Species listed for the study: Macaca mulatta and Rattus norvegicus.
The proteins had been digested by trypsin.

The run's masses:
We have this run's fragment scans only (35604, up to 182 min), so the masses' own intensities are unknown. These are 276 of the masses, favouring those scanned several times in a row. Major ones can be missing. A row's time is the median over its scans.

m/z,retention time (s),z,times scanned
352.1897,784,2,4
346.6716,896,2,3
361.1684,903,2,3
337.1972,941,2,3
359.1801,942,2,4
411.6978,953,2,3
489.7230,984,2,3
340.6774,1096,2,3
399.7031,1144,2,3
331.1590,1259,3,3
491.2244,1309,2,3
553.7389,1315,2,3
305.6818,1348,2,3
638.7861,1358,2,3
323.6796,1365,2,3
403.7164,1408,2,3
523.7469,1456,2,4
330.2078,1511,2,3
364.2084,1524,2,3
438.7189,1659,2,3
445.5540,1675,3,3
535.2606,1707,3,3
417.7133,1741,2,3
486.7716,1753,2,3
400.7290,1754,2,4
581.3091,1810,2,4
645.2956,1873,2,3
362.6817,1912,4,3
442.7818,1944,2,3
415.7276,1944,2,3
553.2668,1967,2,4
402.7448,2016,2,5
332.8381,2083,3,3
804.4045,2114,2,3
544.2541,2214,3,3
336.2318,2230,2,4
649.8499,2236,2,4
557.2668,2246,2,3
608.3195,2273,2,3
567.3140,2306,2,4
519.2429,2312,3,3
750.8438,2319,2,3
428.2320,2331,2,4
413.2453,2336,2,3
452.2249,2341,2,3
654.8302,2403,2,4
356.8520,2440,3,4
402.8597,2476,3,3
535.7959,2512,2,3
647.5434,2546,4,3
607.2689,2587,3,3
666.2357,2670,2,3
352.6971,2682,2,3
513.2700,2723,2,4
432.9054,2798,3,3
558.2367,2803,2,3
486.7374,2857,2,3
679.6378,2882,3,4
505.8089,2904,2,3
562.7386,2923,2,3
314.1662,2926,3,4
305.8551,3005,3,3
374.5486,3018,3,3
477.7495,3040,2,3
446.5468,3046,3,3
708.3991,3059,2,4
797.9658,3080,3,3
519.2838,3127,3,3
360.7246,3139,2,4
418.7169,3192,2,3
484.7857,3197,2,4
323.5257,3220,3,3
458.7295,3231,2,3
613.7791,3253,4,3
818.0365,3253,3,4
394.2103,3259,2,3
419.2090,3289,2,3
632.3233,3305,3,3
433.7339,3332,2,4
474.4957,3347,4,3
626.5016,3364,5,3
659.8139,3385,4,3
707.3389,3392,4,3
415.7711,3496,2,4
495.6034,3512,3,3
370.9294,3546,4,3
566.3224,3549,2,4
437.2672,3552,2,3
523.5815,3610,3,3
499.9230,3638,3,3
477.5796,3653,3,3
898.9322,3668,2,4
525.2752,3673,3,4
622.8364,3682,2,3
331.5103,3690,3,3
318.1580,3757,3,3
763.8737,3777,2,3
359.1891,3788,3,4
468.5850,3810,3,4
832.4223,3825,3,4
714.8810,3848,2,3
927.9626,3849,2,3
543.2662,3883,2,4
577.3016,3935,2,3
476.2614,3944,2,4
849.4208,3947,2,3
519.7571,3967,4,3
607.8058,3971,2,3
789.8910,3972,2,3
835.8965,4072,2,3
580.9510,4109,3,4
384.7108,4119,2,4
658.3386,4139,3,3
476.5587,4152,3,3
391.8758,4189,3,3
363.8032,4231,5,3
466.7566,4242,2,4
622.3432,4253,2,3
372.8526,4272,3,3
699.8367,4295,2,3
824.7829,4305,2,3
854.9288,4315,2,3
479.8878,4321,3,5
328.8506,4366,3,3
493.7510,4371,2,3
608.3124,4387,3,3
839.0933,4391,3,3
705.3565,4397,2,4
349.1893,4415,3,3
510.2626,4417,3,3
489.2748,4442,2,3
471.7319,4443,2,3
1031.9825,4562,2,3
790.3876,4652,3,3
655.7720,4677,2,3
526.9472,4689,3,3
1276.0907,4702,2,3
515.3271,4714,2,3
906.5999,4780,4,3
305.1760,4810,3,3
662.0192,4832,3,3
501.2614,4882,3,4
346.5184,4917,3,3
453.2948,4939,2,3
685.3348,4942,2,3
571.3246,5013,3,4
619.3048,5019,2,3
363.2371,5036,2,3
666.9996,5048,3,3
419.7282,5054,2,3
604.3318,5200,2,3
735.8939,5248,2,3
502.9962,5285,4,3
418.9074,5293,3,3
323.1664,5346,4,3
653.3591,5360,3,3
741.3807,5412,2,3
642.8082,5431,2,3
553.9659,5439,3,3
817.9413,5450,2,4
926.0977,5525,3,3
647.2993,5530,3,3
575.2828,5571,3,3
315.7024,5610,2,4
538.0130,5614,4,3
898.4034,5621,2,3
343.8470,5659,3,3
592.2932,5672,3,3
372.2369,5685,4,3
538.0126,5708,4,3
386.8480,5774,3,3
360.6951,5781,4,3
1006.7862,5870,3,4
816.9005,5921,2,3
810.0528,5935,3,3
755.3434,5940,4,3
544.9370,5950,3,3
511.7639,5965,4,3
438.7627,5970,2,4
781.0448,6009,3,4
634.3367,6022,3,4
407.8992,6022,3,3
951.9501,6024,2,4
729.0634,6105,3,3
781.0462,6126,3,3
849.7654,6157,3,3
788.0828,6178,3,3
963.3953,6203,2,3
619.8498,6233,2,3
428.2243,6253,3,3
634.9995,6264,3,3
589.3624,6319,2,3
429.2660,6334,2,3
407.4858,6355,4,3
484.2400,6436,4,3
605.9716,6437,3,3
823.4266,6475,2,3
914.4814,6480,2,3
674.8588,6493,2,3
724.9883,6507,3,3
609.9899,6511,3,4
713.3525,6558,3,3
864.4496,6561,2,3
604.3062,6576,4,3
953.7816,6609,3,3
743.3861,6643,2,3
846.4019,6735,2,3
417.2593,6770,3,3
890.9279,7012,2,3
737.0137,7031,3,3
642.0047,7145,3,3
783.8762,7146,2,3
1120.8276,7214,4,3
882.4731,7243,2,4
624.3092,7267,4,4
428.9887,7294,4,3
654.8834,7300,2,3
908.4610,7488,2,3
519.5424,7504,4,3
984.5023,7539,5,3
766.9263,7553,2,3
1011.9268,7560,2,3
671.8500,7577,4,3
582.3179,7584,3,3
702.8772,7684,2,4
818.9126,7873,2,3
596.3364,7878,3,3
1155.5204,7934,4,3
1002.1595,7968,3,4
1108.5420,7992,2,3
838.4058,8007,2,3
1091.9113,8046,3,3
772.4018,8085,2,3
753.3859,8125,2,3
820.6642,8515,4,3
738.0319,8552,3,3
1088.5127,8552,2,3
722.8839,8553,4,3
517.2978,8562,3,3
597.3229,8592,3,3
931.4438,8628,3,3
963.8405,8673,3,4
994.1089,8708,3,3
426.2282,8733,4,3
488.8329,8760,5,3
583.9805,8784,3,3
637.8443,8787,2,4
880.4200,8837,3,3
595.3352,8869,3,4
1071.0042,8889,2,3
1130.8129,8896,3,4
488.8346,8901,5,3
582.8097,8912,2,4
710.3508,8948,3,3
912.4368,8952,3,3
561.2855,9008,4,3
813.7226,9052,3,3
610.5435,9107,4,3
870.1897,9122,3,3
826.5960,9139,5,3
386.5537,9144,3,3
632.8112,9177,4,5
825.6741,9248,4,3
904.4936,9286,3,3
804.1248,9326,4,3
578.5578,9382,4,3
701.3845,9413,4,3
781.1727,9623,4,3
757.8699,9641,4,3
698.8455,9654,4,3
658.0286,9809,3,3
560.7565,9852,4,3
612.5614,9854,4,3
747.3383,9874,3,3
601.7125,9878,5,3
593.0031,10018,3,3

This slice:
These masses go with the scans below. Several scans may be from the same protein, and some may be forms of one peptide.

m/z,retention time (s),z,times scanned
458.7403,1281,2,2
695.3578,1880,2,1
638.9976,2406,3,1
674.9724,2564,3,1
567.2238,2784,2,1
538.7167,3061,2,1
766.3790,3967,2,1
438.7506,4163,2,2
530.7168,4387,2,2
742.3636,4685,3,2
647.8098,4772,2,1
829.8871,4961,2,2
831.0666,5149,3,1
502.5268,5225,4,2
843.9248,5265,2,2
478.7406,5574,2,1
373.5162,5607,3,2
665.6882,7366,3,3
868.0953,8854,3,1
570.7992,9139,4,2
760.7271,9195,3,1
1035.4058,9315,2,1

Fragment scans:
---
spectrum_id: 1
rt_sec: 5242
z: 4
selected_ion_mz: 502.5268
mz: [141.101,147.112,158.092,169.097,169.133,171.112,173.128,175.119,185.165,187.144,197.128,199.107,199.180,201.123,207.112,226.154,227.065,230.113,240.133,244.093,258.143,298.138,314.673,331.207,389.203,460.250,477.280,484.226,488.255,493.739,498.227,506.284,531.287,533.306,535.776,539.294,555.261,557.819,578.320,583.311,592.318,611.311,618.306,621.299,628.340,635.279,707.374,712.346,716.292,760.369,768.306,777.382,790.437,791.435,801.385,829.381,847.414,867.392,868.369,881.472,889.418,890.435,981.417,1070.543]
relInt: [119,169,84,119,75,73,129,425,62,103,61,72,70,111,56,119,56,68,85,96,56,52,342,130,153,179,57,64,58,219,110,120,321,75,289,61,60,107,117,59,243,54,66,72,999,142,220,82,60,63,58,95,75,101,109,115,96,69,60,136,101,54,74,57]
Best hit: SSKPTKPAASDLPVPAEGVR
How sure: 90%
Other possibilities: none in contention
Matched peaks: 158.09 is y1-NH3 | 175.12 is y1 | 230.11 is AAS internal | 240.13 is PAA internal | 298.14 is PAE internal | 314.67 is y6(2+) | 331.21 is y3 | 460.25 is y4 | 531.29 is y5 | 535.78 is b11(2+) | 583.31 is b12-H2O(2+) | 592.32 is b12(2+) | 611.31 is y6-NH3 | 628.34 is y6 | 1070.54 is b11

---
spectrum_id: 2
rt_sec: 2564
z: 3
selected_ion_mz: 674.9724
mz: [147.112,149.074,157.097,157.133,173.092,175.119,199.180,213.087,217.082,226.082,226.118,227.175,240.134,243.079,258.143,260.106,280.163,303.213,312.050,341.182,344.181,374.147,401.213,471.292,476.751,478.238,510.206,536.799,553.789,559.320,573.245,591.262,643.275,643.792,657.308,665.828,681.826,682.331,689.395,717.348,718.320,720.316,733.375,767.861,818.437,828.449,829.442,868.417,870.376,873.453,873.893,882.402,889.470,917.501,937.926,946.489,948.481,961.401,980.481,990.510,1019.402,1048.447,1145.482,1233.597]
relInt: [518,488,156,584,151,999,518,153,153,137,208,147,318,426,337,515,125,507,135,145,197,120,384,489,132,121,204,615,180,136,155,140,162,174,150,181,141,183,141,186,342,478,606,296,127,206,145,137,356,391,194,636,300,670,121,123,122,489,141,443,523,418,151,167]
Best hit: MQNDTAENETAEKEEKR
How sure: 99%
Other possibilities: none in contention
Matched peaks: 175.12 is y1 | 243.08 is b2-NH3 | 260.11 is b2 | 303.21 is y2 | 374.15 is b3 | 401.21 is y6-NH3(2+) | 681.83 is y11(2+) | 682.33 is y11(2+) isotope | 689.40 is y5 | 717.35 is y12(2+) | 767.86 is y13(2+) | 818.44 is y6 | 873.89 is y15-NH3(2+) | 882.40 is y15(2+) | 889.47 is y7 | 937.93 is y16-NH3(2+) | 990.51 is y8 | 1233.60 is y10

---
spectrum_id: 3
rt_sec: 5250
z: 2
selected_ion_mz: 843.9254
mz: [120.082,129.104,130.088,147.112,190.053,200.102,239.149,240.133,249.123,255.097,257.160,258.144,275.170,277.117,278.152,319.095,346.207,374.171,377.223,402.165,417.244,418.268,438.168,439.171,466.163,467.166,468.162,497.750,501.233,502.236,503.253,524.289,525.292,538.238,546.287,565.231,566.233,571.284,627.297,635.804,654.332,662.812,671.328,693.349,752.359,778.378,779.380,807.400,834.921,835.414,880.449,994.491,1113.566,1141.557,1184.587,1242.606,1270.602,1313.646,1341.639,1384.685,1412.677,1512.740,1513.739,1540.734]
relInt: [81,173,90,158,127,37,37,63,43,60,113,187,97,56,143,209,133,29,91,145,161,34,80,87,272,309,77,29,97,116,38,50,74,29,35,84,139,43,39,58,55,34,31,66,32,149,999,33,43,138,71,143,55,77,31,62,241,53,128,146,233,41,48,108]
Best hit: ASTSRYTLNFEAAQK
How sure: 99%
Other possibilities: none in contention
Matched peaks: 120.08 is imm(F) | 130.09 is y1-NH3 | 147.11 is y1 | 257.16 is y2-H2O | 258.14 is y2-NH3 | 275.17 is y2 | 346.21 is y3 | 417.24 is y4 | 497.75 is b9(2+) | 503.25 is b5 | 546.29 is y5 | 571.28 is b10(2+) | 627.30 is b11-NH3(2+) | 635.80 is b11(2+) | 662.81 is b12-NH3(2+) | 671.33 is b12(2+) | 693.35 is y6 | 807.40 is y7 | 834.92 is p-H2O(2+) | 835.41 is p-NH3(2+) | 880.45 is b8 | 994.49 is b9 | 1113.57 is a10 | 1141.56 is b10 | 1184.59 is y10 | 1242.61 is a11 | 1270.60 is b11 | 1313.65 is a12 | 1341.64 is b12 | 1384.69 is a13 | 1412.68 is b13 | 1512.74 is a14 | 1513.74 is a14 isotope | 1540.73 is b14

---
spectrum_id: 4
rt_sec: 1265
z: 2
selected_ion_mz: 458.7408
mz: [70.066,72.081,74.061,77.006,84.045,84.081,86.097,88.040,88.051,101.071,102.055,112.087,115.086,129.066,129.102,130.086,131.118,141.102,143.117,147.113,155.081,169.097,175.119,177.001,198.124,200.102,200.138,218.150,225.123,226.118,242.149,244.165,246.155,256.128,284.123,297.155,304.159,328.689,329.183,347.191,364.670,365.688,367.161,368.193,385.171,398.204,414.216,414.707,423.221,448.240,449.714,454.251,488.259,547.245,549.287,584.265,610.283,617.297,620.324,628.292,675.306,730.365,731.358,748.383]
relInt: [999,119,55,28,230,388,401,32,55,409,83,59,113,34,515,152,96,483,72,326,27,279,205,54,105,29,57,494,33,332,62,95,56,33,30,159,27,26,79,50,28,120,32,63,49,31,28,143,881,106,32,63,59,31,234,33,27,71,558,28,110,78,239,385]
Best hit: APQATTEAK
How sure: 99%
Other possibilities: none in contention
Matched peaks: 70.07 is imm(P) | 74.06 is imm(T) | 84.05 is imm(E-H2O) | 84.08 is imm(K-NH3) | 101.07 is imm(Q) | 102.06 is imm(E) | 129.10 is y1-H2O | 130.09 is y1-NH3 | 141.10 is a2 | 147.11 is y1 | 169.10 is b2 | 198.12 is PQ-CO internal | 200.10 is QA internal | 200.14 is y2-H2O | 218.15 is y2 | 226.12 is PQ internal | 297.16 is b3 | 329.18 is y3-H2O | 347.19 is y3 | 365.69 is y7-H2O(2+) | 368.19 is b4 | 398.20 is PQAT internal | 414.22 is y8-H2O(2+) | 414.71 is y8-NH3(2+) | 423.22 is y8(2+) | 448.24 is y4 | 549.29 is y5 | 620.32 is y6 | 628.29 is PQATTE internal | 730.37 is y7-H2O | 731.36 is y7-NH3 | 748.38 is y7

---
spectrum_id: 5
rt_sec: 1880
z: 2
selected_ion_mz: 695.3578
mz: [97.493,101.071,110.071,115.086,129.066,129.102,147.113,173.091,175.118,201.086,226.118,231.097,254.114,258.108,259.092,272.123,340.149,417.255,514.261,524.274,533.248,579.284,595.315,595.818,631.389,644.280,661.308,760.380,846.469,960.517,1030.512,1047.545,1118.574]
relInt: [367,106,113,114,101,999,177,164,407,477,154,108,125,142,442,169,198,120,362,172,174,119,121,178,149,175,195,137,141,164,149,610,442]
Best hit: EAAASNTNTLNRK
How sure: 99%
Other possibilities: none in contention
Matched peaks: 129.10 is y1-H2O | 147.11 is y1 | 173.09 is a2 | 201.09 is b2 | 254.11 is b3-H2O | 272.12 is b3 | 417.26 is y3 | 524.27 is y9(2+) | 595.32 is y11(2+) | 595.82 is y11(2+) isotope | 631.39 is y5 | 846.47 is y7 | 960.52 is y8 | 1030.51 is y9-NH3 | 1047.55 is y9 | 1118.57 is y10

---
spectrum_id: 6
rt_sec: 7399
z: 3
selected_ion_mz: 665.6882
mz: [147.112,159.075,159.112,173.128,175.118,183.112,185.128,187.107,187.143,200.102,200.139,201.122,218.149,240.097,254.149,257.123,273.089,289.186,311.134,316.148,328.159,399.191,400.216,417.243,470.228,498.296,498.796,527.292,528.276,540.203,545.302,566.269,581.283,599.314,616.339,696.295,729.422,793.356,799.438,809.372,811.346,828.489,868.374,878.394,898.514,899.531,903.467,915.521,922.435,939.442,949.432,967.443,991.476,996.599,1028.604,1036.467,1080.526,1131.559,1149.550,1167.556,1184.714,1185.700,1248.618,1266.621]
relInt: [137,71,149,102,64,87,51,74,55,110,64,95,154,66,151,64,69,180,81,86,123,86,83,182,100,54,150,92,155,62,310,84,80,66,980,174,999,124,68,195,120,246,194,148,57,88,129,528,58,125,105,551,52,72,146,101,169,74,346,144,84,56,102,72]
Best hit: GTLSDEHAGVISVLAQQAAK
How sure: 99%
Other possibilities: none in contention
Matched peaks: 147.11 is y1 | 159.08 is b2 | 159.11 is SV-CO internal | 185.13 is LA internal | 187.11 is SV internal | 200.10 is AQ internal | 200.14 is y2-H2O | 201.12 is y2-NH3 | 218.15 is y2 | 254.15 is b3-H2O | 257.12 is QQ internal | 289.19 is y3 | 316.15 is LSD internal | 328.16 is AQQ internal | 400.22 is y4-NH3 | 417.24 is y4 | 528.28 is y5-NH3 | 545.30 is y5 | 599.31 is y6-NH3 | 616.34 is y6 | 729.42 is y7 | 811.35 is b8 | 828.49 is y8 | 868.37 is b9 | 915.52 is y9 | 939.44 is a10 | 949.43 is b10-H2O | 967.44 is b10 | 1028.60 is y10 | 1080.53 is b11 | 1149.55 is b12-H2O | 1167.56 is b12 | 1248.62 is b13-H2O | 1266.62 is b13

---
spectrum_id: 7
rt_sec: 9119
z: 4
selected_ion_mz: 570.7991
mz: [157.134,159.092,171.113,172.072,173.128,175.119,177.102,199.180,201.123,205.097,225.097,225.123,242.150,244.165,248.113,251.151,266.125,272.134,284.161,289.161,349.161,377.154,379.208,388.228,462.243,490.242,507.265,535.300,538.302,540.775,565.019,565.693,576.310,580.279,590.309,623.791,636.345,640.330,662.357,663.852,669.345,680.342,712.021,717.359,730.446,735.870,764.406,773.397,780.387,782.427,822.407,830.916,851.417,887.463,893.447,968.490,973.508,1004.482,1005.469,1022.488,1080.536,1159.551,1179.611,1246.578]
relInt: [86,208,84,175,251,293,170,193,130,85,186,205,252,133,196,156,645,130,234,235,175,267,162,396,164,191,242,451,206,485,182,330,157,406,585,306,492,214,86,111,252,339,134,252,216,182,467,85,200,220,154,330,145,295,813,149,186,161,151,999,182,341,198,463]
Best hit: LQGAHLTSILSHEEQTFVNR
How sure: 99%
Other possibilities: none in contention
Matched peaks: 173.13 is SI-CO internal | 175.12 is y1 | 201.12 is SI internal | 225.10 is SH internal | 225.12 is b2-NH3 | 242.15 is b2 | 251.15 is HL internal | 266.13 is GAH internal | 272.13 is y2-NH3 | 289.16 is y2 | 379.21 is GAHL internal | 388.23 is y3 | 490.24 is b5-NH3 | 507.27 is b5 | 535.30 is y4 | 580.28 is y9(2+) | 623.79 is y10(2+) | 636.35 is y5 | 680.34 is y11(2+) | 764.41 is y6 | 780.39 is y13(2+) | 822.41 is y14-NH3(2+) | 830.92 is y14(2+) | 887.46 is y15(2+) | 893.45 is y7 | 1004.48 is y8-H2O | 1005.47 is y8-NH3 | 1022.49 is y8 | 1159.55 is y9 | 1246.58 is y10

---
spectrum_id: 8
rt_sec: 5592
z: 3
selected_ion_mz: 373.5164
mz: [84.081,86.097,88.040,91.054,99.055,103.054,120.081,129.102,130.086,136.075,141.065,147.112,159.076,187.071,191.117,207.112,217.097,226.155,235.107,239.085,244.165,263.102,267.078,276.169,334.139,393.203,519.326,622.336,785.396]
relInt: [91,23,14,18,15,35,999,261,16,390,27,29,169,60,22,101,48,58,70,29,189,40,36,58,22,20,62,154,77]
Best hit: FDAYCFKPK
How sure: 99%
Other possibilities: none in contention
Matched peaks: 84.08 is imm(K-NH3) | 88.04 is imm(D) | 120.08 is imm(F) | 129.10 is y1-H2O | 130.09 is y1-NH3 | 136.08 is imm(Y) | 147.11 is y1 | 159.08 is DA-CO internal | 187.07 is DA internal | 226.16 is y2-H2O | 235.11 is a2 | 239.09 is YC-CO internal | 244.17 is y2 | 263.10 is b2 | 267.08 is YC internal | 276.17 is FK internal | 334.14 is b3 | 393.20 is y6(2+) | 519.33 is y4 | 622.34 is y5 | 785.40 is y6

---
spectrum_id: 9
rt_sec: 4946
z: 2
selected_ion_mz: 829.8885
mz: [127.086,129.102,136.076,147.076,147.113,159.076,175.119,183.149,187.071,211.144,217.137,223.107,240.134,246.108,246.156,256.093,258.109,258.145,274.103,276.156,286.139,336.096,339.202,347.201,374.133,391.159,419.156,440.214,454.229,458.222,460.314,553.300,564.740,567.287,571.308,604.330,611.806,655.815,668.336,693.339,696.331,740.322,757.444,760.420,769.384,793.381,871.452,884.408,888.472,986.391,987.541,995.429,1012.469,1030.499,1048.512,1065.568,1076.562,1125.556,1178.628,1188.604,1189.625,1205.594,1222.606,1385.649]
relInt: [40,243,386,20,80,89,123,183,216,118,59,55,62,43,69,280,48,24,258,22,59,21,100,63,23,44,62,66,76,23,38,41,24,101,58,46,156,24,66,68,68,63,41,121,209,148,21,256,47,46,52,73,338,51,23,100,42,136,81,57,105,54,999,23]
Best hit: DASYPLQDTTGYTAR
How sure: 99%
Other possibilities: none in contention
Matched peaks: 136.08 is imm(Y) | 159.08 is a2 | 175.12 is y1 | 183.15 is PL-CO internal | 187.07 is b2 | 211.14 is PL internal | 246.11 is a3 | 246.16 is y2 | 256.09 is b3-H2O | 274.10 is b3 | 339.20 is PLQ internal | 347.20 is y3 | 419.16 is b4-H2O | 454.23 is PLQD internal | 458.22 is LQDT internal | 567.29 is y5 | 611.81 is y11(2+) | 668.34 is y6 | 693.34 is y12(2+) | 769.38 is y7 | 884.41 is y8 | 1012.47 is y9 | 1125.56 is y10 | 1222.61 is y11

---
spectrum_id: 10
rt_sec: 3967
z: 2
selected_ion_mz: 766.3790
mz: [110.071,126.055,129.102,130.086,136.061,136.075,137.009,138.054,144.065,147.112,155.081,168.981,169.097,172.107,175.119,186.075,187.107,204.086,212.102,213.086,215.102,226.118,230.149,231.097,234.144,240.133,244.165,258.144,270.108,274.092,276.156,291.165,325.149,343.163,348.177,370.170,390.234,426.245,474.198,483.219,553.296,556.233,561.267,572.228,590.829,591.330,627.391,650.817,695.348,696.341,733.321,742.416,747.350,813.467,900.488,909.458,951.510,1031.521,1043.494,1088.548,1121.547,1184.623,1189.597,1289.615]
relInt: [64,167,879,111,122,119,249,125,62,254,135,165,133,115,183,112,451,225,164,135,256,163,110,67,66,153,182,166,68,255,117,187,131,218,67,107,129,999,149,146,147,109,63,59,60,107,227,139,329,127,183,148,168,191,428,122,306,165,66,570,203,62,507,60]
Best hit: DVQTGMSADNLRPK
How sure: 99%
Other possibilities: none in contention
Matched peaks: 129.10 is y1-H2O | 130.09 is y1-NH3 | 147.11 is y1 | 187.11 is a2 | 215.10 is b2 | 244.17 is y2 | 325.15 is b3-H2O | 343.16 is b3 | 483.22 is b5-H2O | 627.39 is y5 | 650.82 is y12-NH3(2+) | 742.42 is y6 | 900.49 is y8 | 1031.52 is y9 | 1088.55 is y10 | 1189.60 is y11

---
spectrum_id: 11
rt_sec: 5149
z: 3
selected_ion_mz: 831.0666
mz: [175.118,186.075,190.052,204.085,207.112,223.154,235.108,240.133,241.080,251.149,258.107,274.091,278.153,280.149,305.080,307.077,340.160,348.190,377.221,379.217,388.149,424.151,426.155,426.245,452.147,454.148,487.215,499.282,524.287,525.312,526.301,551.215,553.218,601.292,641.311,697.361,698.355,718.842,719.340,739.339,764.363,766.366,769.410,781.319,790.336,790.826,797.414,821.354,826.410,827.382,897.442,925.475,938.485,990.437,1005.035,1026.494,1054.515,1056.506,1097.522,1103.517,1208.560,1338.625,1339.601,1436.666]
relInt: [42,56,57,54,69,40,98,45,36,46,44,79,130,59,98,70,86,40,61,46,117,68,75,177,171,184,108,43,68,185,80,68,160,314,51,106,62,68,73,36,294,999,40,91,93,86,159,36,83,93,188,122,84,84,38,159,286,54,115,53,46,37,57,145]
Best hit: RESLDPVQEPGGQAEAEGDVPGPR as its M+1 isotope
How sure: 99%
Other possibilities: none in contention
Matched peaks: 175.12 is y1 | 258.11 is AEG internal | 340.16 is PGGQ internal | 426.25 is y4 | 525.31 is y5 | 601.29 is b5 | 697.36 is y7 | 698.36 is b6 | 718.84 is y15(2+) | 719.34 is y15(2+) isotope | 797.41 is b7 | 826.41 is y8 | 897.44 is y9 | 925.48 is b8 | 1026.49 is y10 | 1054.52 is b9 | 1097.52 is y11 | 1208.56 is y12-NH3 | 1436.67 is y15

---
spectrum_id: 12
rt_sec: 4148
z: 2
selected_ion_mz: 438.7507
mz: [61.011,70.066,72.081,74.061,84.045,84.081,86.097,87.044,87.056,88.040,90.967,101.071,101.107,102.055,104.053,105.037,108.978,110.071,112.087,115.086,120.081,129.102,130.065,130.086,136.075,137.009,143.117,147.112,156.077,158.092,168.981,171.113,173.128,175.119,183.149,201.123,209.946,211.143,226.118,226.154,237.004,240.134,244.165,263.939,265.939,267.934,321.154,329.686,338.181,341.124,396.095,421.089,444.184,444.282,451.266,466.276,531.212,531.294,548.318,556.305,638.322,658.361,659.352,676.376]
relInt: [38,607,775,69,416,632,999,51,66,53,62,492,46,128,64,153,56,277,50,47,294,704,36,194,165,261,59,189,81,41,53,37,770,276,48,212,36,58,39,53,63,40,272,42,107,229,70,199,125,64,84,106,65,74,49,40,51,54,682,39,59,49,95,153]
Best hit: SLQPLYR
How sure: 99%
Other possibilities: none in contention
Matched peaks: 70.07 is imm(P) | 84.05 is imm(Q-NH3) | 86.10 is imm(L/I) | 101.07 is imm(Q) | 112.09 is imm(R-NH3) | 136.08 is imm(Y) | 158.09 is y1-NH3 | 173.13 is a2 | 175.12 is y1 | 201.12 is b2 | 321.15 is y2-NH3 | 338.18 is y2 | 451.27 is y3 | 531.29 is y4-NH3 | 548.32 is y4 | 659.35 is y5-NH3 | 676.38 is y5

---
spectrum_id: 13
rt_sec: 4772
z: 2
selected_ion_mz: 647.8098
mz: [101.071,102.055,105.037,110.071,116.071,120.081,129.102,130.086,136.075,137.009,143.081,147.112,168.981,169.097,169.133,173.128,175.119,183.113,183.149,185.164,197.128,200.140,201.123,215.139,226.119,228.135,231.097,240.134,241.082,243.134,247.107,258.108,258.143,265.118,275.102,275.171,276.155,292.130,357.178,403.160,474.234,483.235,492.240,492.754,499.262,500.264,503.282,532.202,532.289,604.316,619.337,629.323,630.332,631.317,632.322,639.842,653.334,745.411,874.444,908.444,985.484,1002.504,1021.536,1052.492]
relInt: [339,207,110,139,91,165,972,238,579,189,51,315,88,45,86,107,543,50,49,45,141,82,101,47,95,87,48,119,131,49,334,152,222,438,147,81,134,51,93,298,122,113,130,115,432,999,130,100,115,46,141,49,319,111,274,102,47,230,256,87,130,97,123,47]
Best hit: EYQEIENLEK
How sure: 99%
Other possibilities: none in contention
Matched peaks: 101.07 is imm(Q) | 102.06 is a1 | 129.10 is y1-H2O | 130.09 is y1-NH3 | 136.08 is imm(Y) | 147.11 is y1 | 258.14 is y2-H2O | 265.12 is a2 | 275.10 is b2-H2O | 276.16 is y2 | 357.18 is IEN internal | 403.16 is b3-H2O | 492.75 is y8-H2O(2+) | 503.28 is y4 | 532.20 is b4-H2O | 632.32 is y5 | 745.41 is y6 | 874.44 is y7 | 985.48 is y8-NH3 | 1002.50 is y8

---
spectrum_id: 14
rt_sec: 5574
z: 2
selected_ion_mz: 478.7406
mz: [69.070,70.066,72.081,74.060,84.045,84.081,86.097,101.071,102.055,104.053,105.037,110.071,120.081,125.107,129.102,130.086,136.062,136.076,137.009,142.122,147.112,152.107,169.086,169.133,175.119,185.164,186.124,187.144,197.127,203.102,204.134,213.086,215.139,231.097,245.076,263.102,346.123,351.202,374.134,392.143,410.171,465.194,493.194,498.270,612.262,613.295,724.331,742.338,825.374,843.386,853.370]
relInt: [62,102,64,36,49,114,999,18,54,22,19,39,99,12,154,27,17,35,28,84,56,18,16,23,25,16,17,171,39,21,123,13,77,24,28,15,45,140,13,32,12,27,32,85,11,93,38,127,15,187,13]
Best hit: ITEDFFGK
How sure: 99%
Other possibilities: none in contention
Matched peaks: 74.06 is imm(T) | 84.05 is imm(E-H2O) | 84.08 is imm(K-NH3) | 86.10 is imm(L/I) | 102.06 is imm(E) | 120.08 is imm(F) | 129.10 is y1-H2O | 130.09 is y1-NH3 | 147.11 is y1 | 186.12 is y2-H2O | 187.14 is a2 | 197.13 is b2-H2O | 203.10 is TE-CO internal | 204.13 is y2 | 213.09 is TE-H2O internal | 215.14 is b2 | 231.10 is TE internal | 245.08 is ED internal | 263.10 is DF internal | 346.12 is TED internal | 351.20 is y3 | 374.13 is EDF-H2O internal | 392.14 is EDF internal | 410.17 is DFF internal | 493.19 is TEDF internal | 498.27 is y4 | 613.30 is y5 | 724.33 is y6-H2O | 742.34 is y6 | 825.37 is y7-H2O | 843.39 is y7

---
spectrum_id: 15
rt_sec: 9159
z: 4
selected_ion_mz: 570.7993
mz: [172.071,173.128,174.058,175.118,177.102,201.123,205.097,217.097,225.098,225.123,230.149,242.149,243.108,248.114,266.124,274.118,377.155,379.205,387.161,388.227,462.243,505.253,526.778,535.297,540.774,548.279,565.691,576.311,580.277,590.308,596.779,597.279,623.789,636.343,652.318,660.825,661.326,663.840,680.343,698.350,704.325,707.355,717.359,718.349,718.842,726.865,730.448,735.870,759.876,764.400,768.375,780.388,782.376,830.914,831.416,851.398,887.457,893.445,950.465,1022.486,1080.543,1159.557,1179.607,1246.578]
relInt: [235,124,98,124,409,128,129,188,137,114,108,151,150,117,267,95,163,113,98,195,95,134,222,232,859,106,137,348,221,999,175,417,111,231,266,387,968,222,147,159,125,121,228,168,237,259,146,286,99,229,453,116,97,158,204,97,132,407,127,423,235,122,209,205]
Same precursor as scan 7. Recurring here: scan 7's y8, y9, y9(2+), y10, y10(2+), y13(2+), y14(2+) and y15(2+).
Best hit: LQGAHLTSILSHEEQTFVNR
How sure: 99%
Other possibilities: none in contention
Matched peaks: 175.12 is y1 | 225.12 is b2-NH3 | 242.15 is b2 | 266.12 is GAH internal | 379.21 is GAHL internal | 388.23 is y3 | 535.30 is y4 | 580.28 is y9(2+) | 623.79 is y10(2+) | 636.34 is y5 | 764.40 is y6 | 780.39 is y13(2+) | 830.91 is y14(2+) | 831.42 is y14(2+) isotope | 887.46 is y15(2+) | 893.45 is y7 | 1022.49 is y8 | 1159.56 is y9 | 1246.58 is y10

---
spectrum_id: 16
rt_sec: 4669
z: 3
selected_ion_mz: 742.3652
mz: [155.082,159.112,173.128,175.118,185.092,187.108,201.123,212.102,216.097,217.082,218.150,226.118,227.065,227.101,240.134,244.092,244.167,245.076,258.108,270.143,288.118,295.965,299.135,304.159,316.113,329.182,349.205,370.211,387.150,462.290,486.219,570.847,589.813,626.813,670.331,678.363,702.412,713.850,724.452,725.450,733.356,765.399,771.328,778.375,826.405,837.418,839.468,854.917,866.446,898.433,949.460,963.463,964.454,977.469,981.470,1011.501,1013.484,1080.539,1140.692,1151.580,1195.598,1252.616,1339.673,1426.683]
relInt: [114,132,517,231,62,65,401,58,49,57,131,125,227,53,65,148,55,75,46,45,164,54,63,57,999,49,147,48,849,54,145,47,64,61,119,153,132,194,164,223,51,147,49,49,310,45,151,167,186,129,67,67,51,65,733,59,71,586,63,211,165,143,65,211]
Best hit: SLAGTSGPGASSGPSGDHSELVVR
How sure: 99%
Other possibilities: none in contention
Matched peaks: 173.13 is a2 | 175.12 is y1 | 201.12 is b2 | 212.10 is GPG internal | 216.10 is GAS internal | 226.12 is PGA internal | 244.17 is a3 | 299.14 is SGPG internal | 329.18 is b4 | 626.81 is y12(2+) | 670.33 is y13(2+) | 702.41 is y6 | 713.85 is y14(2+) | 826.41 is y17(2+) | 839.47 is y7 | 854.92 is y18(2+) | 898.43 is y19(2+) | 977.47 is y21(2+) | 1080.54 is y10-H2O | 1195.60 is y11 | 1252.62 is y12 | 1339.67 is y13 | 1426.68 is y14

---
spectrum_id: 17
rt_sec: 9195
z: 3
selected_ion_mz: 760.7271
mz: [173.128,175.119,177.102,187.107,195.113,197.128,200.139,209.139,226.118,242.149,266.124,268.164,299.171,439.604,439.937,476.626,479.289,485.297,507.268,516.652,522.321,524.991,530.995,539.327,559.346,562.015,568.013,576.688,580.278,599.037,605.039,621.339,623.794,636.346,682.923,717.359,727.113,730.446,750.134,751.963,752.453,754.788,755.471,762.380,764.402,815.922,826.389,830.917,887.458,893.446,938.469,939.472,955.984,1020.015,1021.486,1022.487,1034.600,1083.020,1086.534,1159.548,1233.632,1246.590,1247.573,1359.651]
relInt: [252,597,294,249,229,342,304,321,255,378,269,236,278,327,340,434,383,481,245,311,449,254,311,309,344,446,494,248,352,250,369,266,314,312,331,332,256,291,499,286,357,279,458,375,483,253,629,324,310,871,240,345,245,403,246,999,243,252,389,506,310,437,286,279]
Same neutral mass as scan 7, in a different charge state. Shared peaks include that scan's y7, y8, y9, y9(2+), y10, y10(2+), y14(2+) and y15(2+).
Best hit: LQGAHLTSILSHEEQTFVNR
How sure: 99%
Other possibilities: none in contention
Matched peaks: 175.12 is y1 | 242.15 is b2 | 266.12 is GAH internal | 299.17 is b3 | 507.27 is b5 | 580.28 is y9(2+) | 621.34 is b12-NH3(2+) | 623.79 is y10(2+) | 636.35 is y5 | 764.40 is y6 | 830.92 is y14(2+) | 887.46 is y15(2+) | 893.45 is y7 | 938.47 is b17-NH3(2+) | 955.98 is y16(2+) | 1020.02 is y18(2+) | 1022.49 is y8 | 1034.60 is b10 | 1159.55 is y9 | 1246.59 is y10 | 1359.65 is y11

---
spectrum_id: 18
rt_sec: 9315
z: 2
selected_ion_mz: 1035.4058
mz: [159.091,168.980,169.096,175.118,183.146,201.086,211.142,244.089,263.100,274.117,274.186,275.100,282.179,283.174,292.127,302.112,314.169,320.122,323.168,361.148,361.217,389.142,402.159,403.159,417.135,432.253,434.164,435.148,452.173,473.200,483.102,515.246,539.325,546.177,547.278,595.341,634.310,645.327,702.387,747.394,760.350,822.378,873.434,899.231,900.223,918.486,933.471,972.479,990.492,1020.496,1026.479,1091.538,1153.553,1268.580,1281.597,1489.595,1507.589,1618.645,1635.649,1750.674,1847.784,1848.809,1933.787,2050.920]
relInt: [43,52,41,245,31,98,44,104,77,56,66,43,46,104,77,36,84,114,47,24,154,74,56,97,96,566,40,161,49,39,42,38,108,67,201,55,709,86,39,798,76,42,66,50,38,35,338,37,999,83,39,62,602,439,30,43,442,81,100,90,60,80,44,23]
Best hit: NGFDQC(cam)DY(ph)GWLSDASVR
How sure: 99%
Other possibilities: none in contention
Matched peaks: 159.09 is imm(W) | 175.12 is y1 | 244.09 is DQ internal | 263.10 is FD internal | 274.19 is y2 | 302.11 is b3-NH3 | 320.12 is GFD internal | 361.22 is y3 | 417.14 is b4-NH3 | 432.25 is y4 | 434.16 is b4 | 547.28 is y5 | 634.31 is y6 | 747.39 is y7 | 933.47 is y8 | 972.48 is y9-H2O | 990.49 is y9
Probably co-isolated: EALLPLAPPQPASPAEEDKMPPYDEQTQAFIDAAQEAR/4 at m/z 1034.51, with 201.09 is b2 | 314.17 is b3 | 645.33 is y6 | 760.35 is y7 | 873.43 is y8 | 1020.50 is y9 | 1091.54 is y10

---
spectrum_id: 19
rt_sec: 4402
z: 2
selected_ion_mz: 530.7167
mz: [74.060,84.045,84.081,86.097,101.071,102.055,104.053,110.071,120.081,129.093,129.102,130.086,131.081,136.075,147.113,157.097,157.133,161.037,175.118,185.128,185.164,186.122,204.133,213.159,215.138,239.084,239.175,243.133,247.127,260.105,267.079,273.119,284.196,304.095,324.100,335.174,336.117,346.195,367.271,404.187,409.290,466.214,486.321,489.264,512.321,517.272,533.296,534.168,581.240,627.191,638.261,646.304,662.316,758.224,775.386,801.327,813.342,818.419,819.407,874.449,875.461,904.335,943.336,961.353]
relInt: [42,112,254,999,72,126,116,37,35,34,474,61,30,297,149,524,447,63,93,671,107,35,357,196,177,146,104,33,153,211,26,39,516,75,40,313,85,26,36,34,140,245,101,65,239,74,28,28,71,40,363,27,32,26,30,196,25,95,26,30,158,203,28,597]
Best hit: VGCYGDMMGK
How sure: 99%
Other possibilities: none in contention
Matched peaks: 84.08 is imm(K-NH3) | 104.05 is imm(M) | 129.10 is a2 | 130.09 is y1-NH3 | 136.08 is imm(Y) | 147.11 is y1 | 157.10 is b2 | 161.04 is GC internal | 186.12 is y2-H2O | 204.13 is y2 | 239.08 is CY-CO internal | 260.11 is b3 | 267.08 is CY internal | 304.10 is GDM internal | 324.10 is GCY internal | 335.17 is y3 | 336.12 is YGD internal | 466.21 is y4 | 581.24 is y5 | 638.26 is y6 | 801.33 is y7 | 904.34 is y8 | 943.34 is y9-H2O | 961.35 is y9

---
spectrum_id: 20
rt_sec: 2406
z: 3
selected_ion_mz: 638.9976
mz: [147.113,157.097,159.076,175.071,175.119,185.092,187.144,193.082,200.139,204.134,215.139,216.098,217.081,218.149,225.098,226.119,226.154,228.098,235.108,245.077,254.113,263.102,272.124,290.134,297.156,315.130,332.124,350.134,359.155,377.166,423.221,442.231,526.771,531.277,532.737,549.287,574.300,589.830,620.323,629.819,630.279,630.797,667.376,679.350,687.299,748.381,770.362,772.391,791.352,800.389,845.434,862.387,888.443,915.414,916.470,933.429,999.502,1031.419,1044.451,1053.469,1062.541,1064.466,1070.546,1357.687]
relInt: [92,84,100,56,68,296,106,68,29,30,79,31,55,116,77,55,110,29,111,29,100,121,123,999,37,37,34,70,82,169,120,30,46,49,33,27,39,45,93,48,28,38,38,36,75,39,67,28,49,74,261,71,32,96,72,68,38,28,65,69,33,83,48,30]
Compared with scan 4, the neutral mass is about 998.50 Da heavier. Shared peaks include scan 4's y1, y2, y5, y6, y7 and y8(2+).
Best hit: SASSPKPDTKAPQATTEAK
How sure: 99%
Other possibilities: none in contention
Matched peaks: 147.11 is y1 | 159.08 is b2 | 200.14 is y2-H2O | 218.15 is y2 | 228.10 is b3-H2O | 254.11 is SSP-H2O internal | 272.12 is SSP internal | 297.16 is APQ internal | 315.13 is b4-H2O | 423.22 is y8(2+) | 442.23 is KPDT internal | 526.77 is b11-H2O(2+) | 531.28 is y5-H2O | 549.29 is y5 | 620.32 is y6 | 667.38 is PKPDTK internal | 679.35 is y13(2+) | 748.38 is y7 | 770.36 is b8 | 845.43 is y8 | 916.47 is y9 | 999.50 is b10 | 1070.55 is b11 | 1357.69 is y13

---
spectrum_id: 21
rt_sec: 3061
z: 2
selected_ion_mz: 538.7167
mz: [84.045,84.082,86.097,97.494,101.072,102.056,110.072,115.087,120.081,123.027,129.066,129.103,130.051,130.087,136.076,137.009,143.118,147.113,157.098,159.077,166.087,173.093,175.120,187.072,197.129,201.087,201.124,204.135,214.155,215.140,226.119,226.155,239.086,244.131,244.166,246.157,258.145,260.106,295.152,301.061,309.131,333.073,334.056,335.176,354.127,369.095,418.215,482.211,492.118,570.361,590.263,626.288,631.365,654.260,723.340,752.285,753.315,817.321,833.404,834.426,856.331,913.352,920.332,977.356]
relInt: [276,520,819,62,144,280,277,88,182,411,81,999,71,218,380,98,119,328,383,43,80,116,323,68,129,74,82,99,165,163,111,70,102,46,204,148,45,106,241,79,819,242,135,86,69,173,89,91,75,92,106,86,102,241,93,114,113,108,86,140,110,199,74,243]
Compared with scan 19, the neutral mass is about 16.00 Da heavier. The peaks in common include that scan's b2, b3, y1, y2 and y3. Shifted by that mass: scan 19's y4 to 482.21, y6 to 654.26, y7 to 817.32, y8 to 920.33, y9 to 977.36.
Best hit: VGCYGDM(ox)MGK
How sure: 90%
Other possibilities: VGCYGDMM(ox)GK [5%]
Localization is not certain.
Matched peaks (best match): 84.08 is imm(K-NH3) | 129.10 is a2 | 130.09 is y1-NH3 | 136.08 is imm(Y) | 147.11 is y1 | 157.10 is b2 | 204.14 is y2 | 260.11 is b3 | 335.18 is y3 | 418.22 is y4-CH4SO | 482.21 is y4 | 590.26 is y6-CH4SO | 654.26 is y6 | 817.32 is y7 | 856.33 is y8-CH4SO | 913.35 is y9-CH4SO | 920.33 is y8 | 977.36 is y9

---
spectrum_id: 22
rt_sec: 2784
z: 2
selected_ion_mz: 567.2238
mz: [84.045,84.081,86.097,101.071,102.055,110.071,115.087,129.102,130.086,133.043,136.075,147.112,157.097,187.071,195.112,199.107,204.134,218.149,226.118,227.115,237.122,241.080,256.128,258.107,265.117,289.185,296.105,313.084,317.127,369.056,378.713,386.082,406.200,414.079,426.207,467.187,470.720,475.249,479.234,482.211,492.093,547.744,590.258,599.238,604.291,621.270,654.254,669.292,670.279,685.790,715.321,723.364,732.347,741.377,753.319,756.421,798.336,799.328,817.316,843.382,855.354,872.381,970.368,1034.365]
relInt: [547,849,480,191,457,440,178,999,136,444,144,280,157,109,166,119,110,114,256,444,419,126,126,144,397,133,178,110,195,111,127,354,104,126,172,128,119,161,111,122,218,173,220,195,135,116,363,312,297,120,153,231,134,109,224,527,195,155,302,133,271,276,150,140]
Compared with scan 21, this peptide measures about 57.01 Da heavier. Recurring here: that scan's b2, y1, y2, y4, y6 and y7. Moved by the same mass: scan 21's b3 to 317.13, y9 to 1034.37.
Best hit: VGC(cam)YGDMM(ox)GK
How sure: 50%
Other possibilities: VGC(cam)YGDM(ox)MGK [50%]
Localization is not certain.
Matched peaks (best match): 84.08 is imm(K-NH3) | 129.10 is a2 | 130.09 is y1-NH3 | 133.04 is imm(C(cam)) | 136.08 is imm(Y) | 147.11 is y1 | 157.10 is b2 | 204.13 is y2 | 317.13 is b3 | 482.21 is y4 | 590.26 is y6-CH4SO | 654.25 is y6 | 753.32 is y7-CH4SO | 817.32 is y7 | 970.37 is y9-CH4SO | 1034.37 is y9

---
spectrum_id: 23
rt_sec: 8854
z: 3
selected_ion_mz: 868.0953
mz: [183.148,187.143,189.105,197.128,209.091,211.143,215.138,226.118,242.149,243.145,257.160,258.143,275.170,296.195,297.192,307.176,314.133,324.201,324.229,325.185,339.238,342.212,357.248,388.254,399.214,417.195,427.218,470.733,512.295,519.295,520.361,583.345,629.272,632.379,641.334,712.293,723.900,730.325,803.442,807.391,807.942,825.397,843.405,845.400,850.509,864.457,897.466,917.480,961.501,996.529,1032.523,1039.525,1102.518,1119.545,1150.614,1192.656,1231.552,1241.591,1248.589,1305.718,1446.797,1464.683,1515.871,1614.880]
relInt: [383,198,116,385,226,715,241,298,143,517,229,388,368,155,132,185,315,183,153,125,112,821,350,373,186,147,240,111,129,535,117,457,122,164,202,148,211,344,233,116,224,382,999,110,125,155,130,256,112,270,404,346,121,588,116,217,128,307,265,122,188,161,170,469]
Best hit: LTSDPTDIPVVCLESDNGNIMIQK
How sure: 99%
Other possibilities: none in contention
Matched peaks: 183.15 is IP-CO internal | 187.14 is a2 | 197.13 is b2-H2O | 211.14 is IP internal | 215.14 is b2 | 242.15 is IQ internal | 257.16 is y2-H2O | 258.14 is y2-NH3 | 275.17 is y2 | 296.20 is PVV internal | 314.13 is DPT internal | 388.25 is y3 | 417.20 is b4 | 427.22 is PTDI internal | 519.30 is y4 | 632.38 is y5 | 641.33 is PVVCLE internal | 730.33 is b7 | 803.44 is y7 | 825.40 is b8-H2O | 843.41 is b8 | 917.48 is y8 | 1032.52 is y9 | 1039.53 is b10 | 1102.52 is y10-NH3 | 1119.55 is y10 | 1231.55 is y11-NH3 | 1241.59 is b12 | 1248.59 is y11 | 1464.68 is y13

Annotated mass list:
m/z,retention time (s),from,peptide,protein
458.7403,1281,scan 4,APQATTEAK,BM88 antigen (A0A8J8Y4J7)
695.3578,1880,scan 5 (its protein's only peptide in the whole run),EAAASNTNTLNRK,Cacng8 (rests on one peptide)
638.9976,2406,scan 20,SASSPKPDTKAPQATTEAK,BM88 antigen (A0A8J8Y4J7)
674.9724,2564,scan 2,MQNDTAENETAEKEEKR,CALD1
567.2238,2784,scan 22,VGC(cam)YGDMM(ox)GK (site uncertain),VCAN
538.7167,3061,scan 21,VGCYGDM(ox)MGK (site uncertain),VCAN
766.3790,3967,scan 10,DVQTGMSADNLRPK,PRUNE2
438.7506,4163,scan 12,SLQPLYR,DNASE2
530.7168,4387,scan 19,VGCYGDMMGK,VCAN
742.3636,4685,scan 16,SLAGTSGPGASSGPSGDHSELVVR,EEF1D
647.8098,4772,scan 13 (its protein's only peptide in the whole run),EYQEIENLEK,ASNSD1 upstream open reading frame (A0A5F8AEU6) (rests on one peptide)
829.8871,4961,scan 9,DASYPLQDTTGYTAR,IQSEC2
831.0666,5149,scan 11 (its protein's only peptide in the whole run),RESLDPVQEPGGQAEAEGDVPGPR as its M+1 isotope,CGREF1 (rests on one peptide)
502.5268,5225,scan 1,SSKPTKPAASDLPVPAEGVR,CALD1
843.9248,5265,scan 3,ASTSRYTLNFEAAQK,VCAN
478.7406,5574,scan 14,ITEDFFGK,VCAN
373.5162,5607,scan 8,FDAYCFKPK,VCAN
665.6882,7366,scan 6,GTLSDEHAGVISVLAQQAAK,LAMTOR5
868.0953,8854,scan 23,LTSDPTDIPVVCLESDNGNIMIQK,LAMTOR5
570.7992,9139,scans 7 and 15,LQGAHLTSILSHEEQTFVNR,VCAN
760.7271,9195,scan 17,LQGAHLTSILSHEEQTFVNR,VCAN
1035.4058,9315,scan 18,NGFDQC(cam)DY(ph)GWLSDASVR,VCAN

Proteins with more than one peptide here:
- Scans 1 and 2: 2 peptides of Caldesmon 1 (CALD1, F7H4L5). These scans cover residues 137-153 and 705-724 of its 807 residues.
- Scans 3, 7, 8, 14, 15, 17, 18, 19, 21 and 22: 6 peptides of Versican core protein (VCAN, A0A5F7ZS71). These scans cover residues 156-170, 215-224, 289-305, 341-349, 631-638 and 3200-3219 of its 3397 residues.
- Scans 4 and 20: 2 peptides of BM88 antigen (EGK_05829, A0A8J8Y4J7). These scans cover residues 7-25 of its 152 residues.
- Scans 6 and 23: 2 peptides of Ragulator complex protein LAMTOR5 (LAMTOR5, F6V595). These scans cover residues 113-156 of its 169 residues.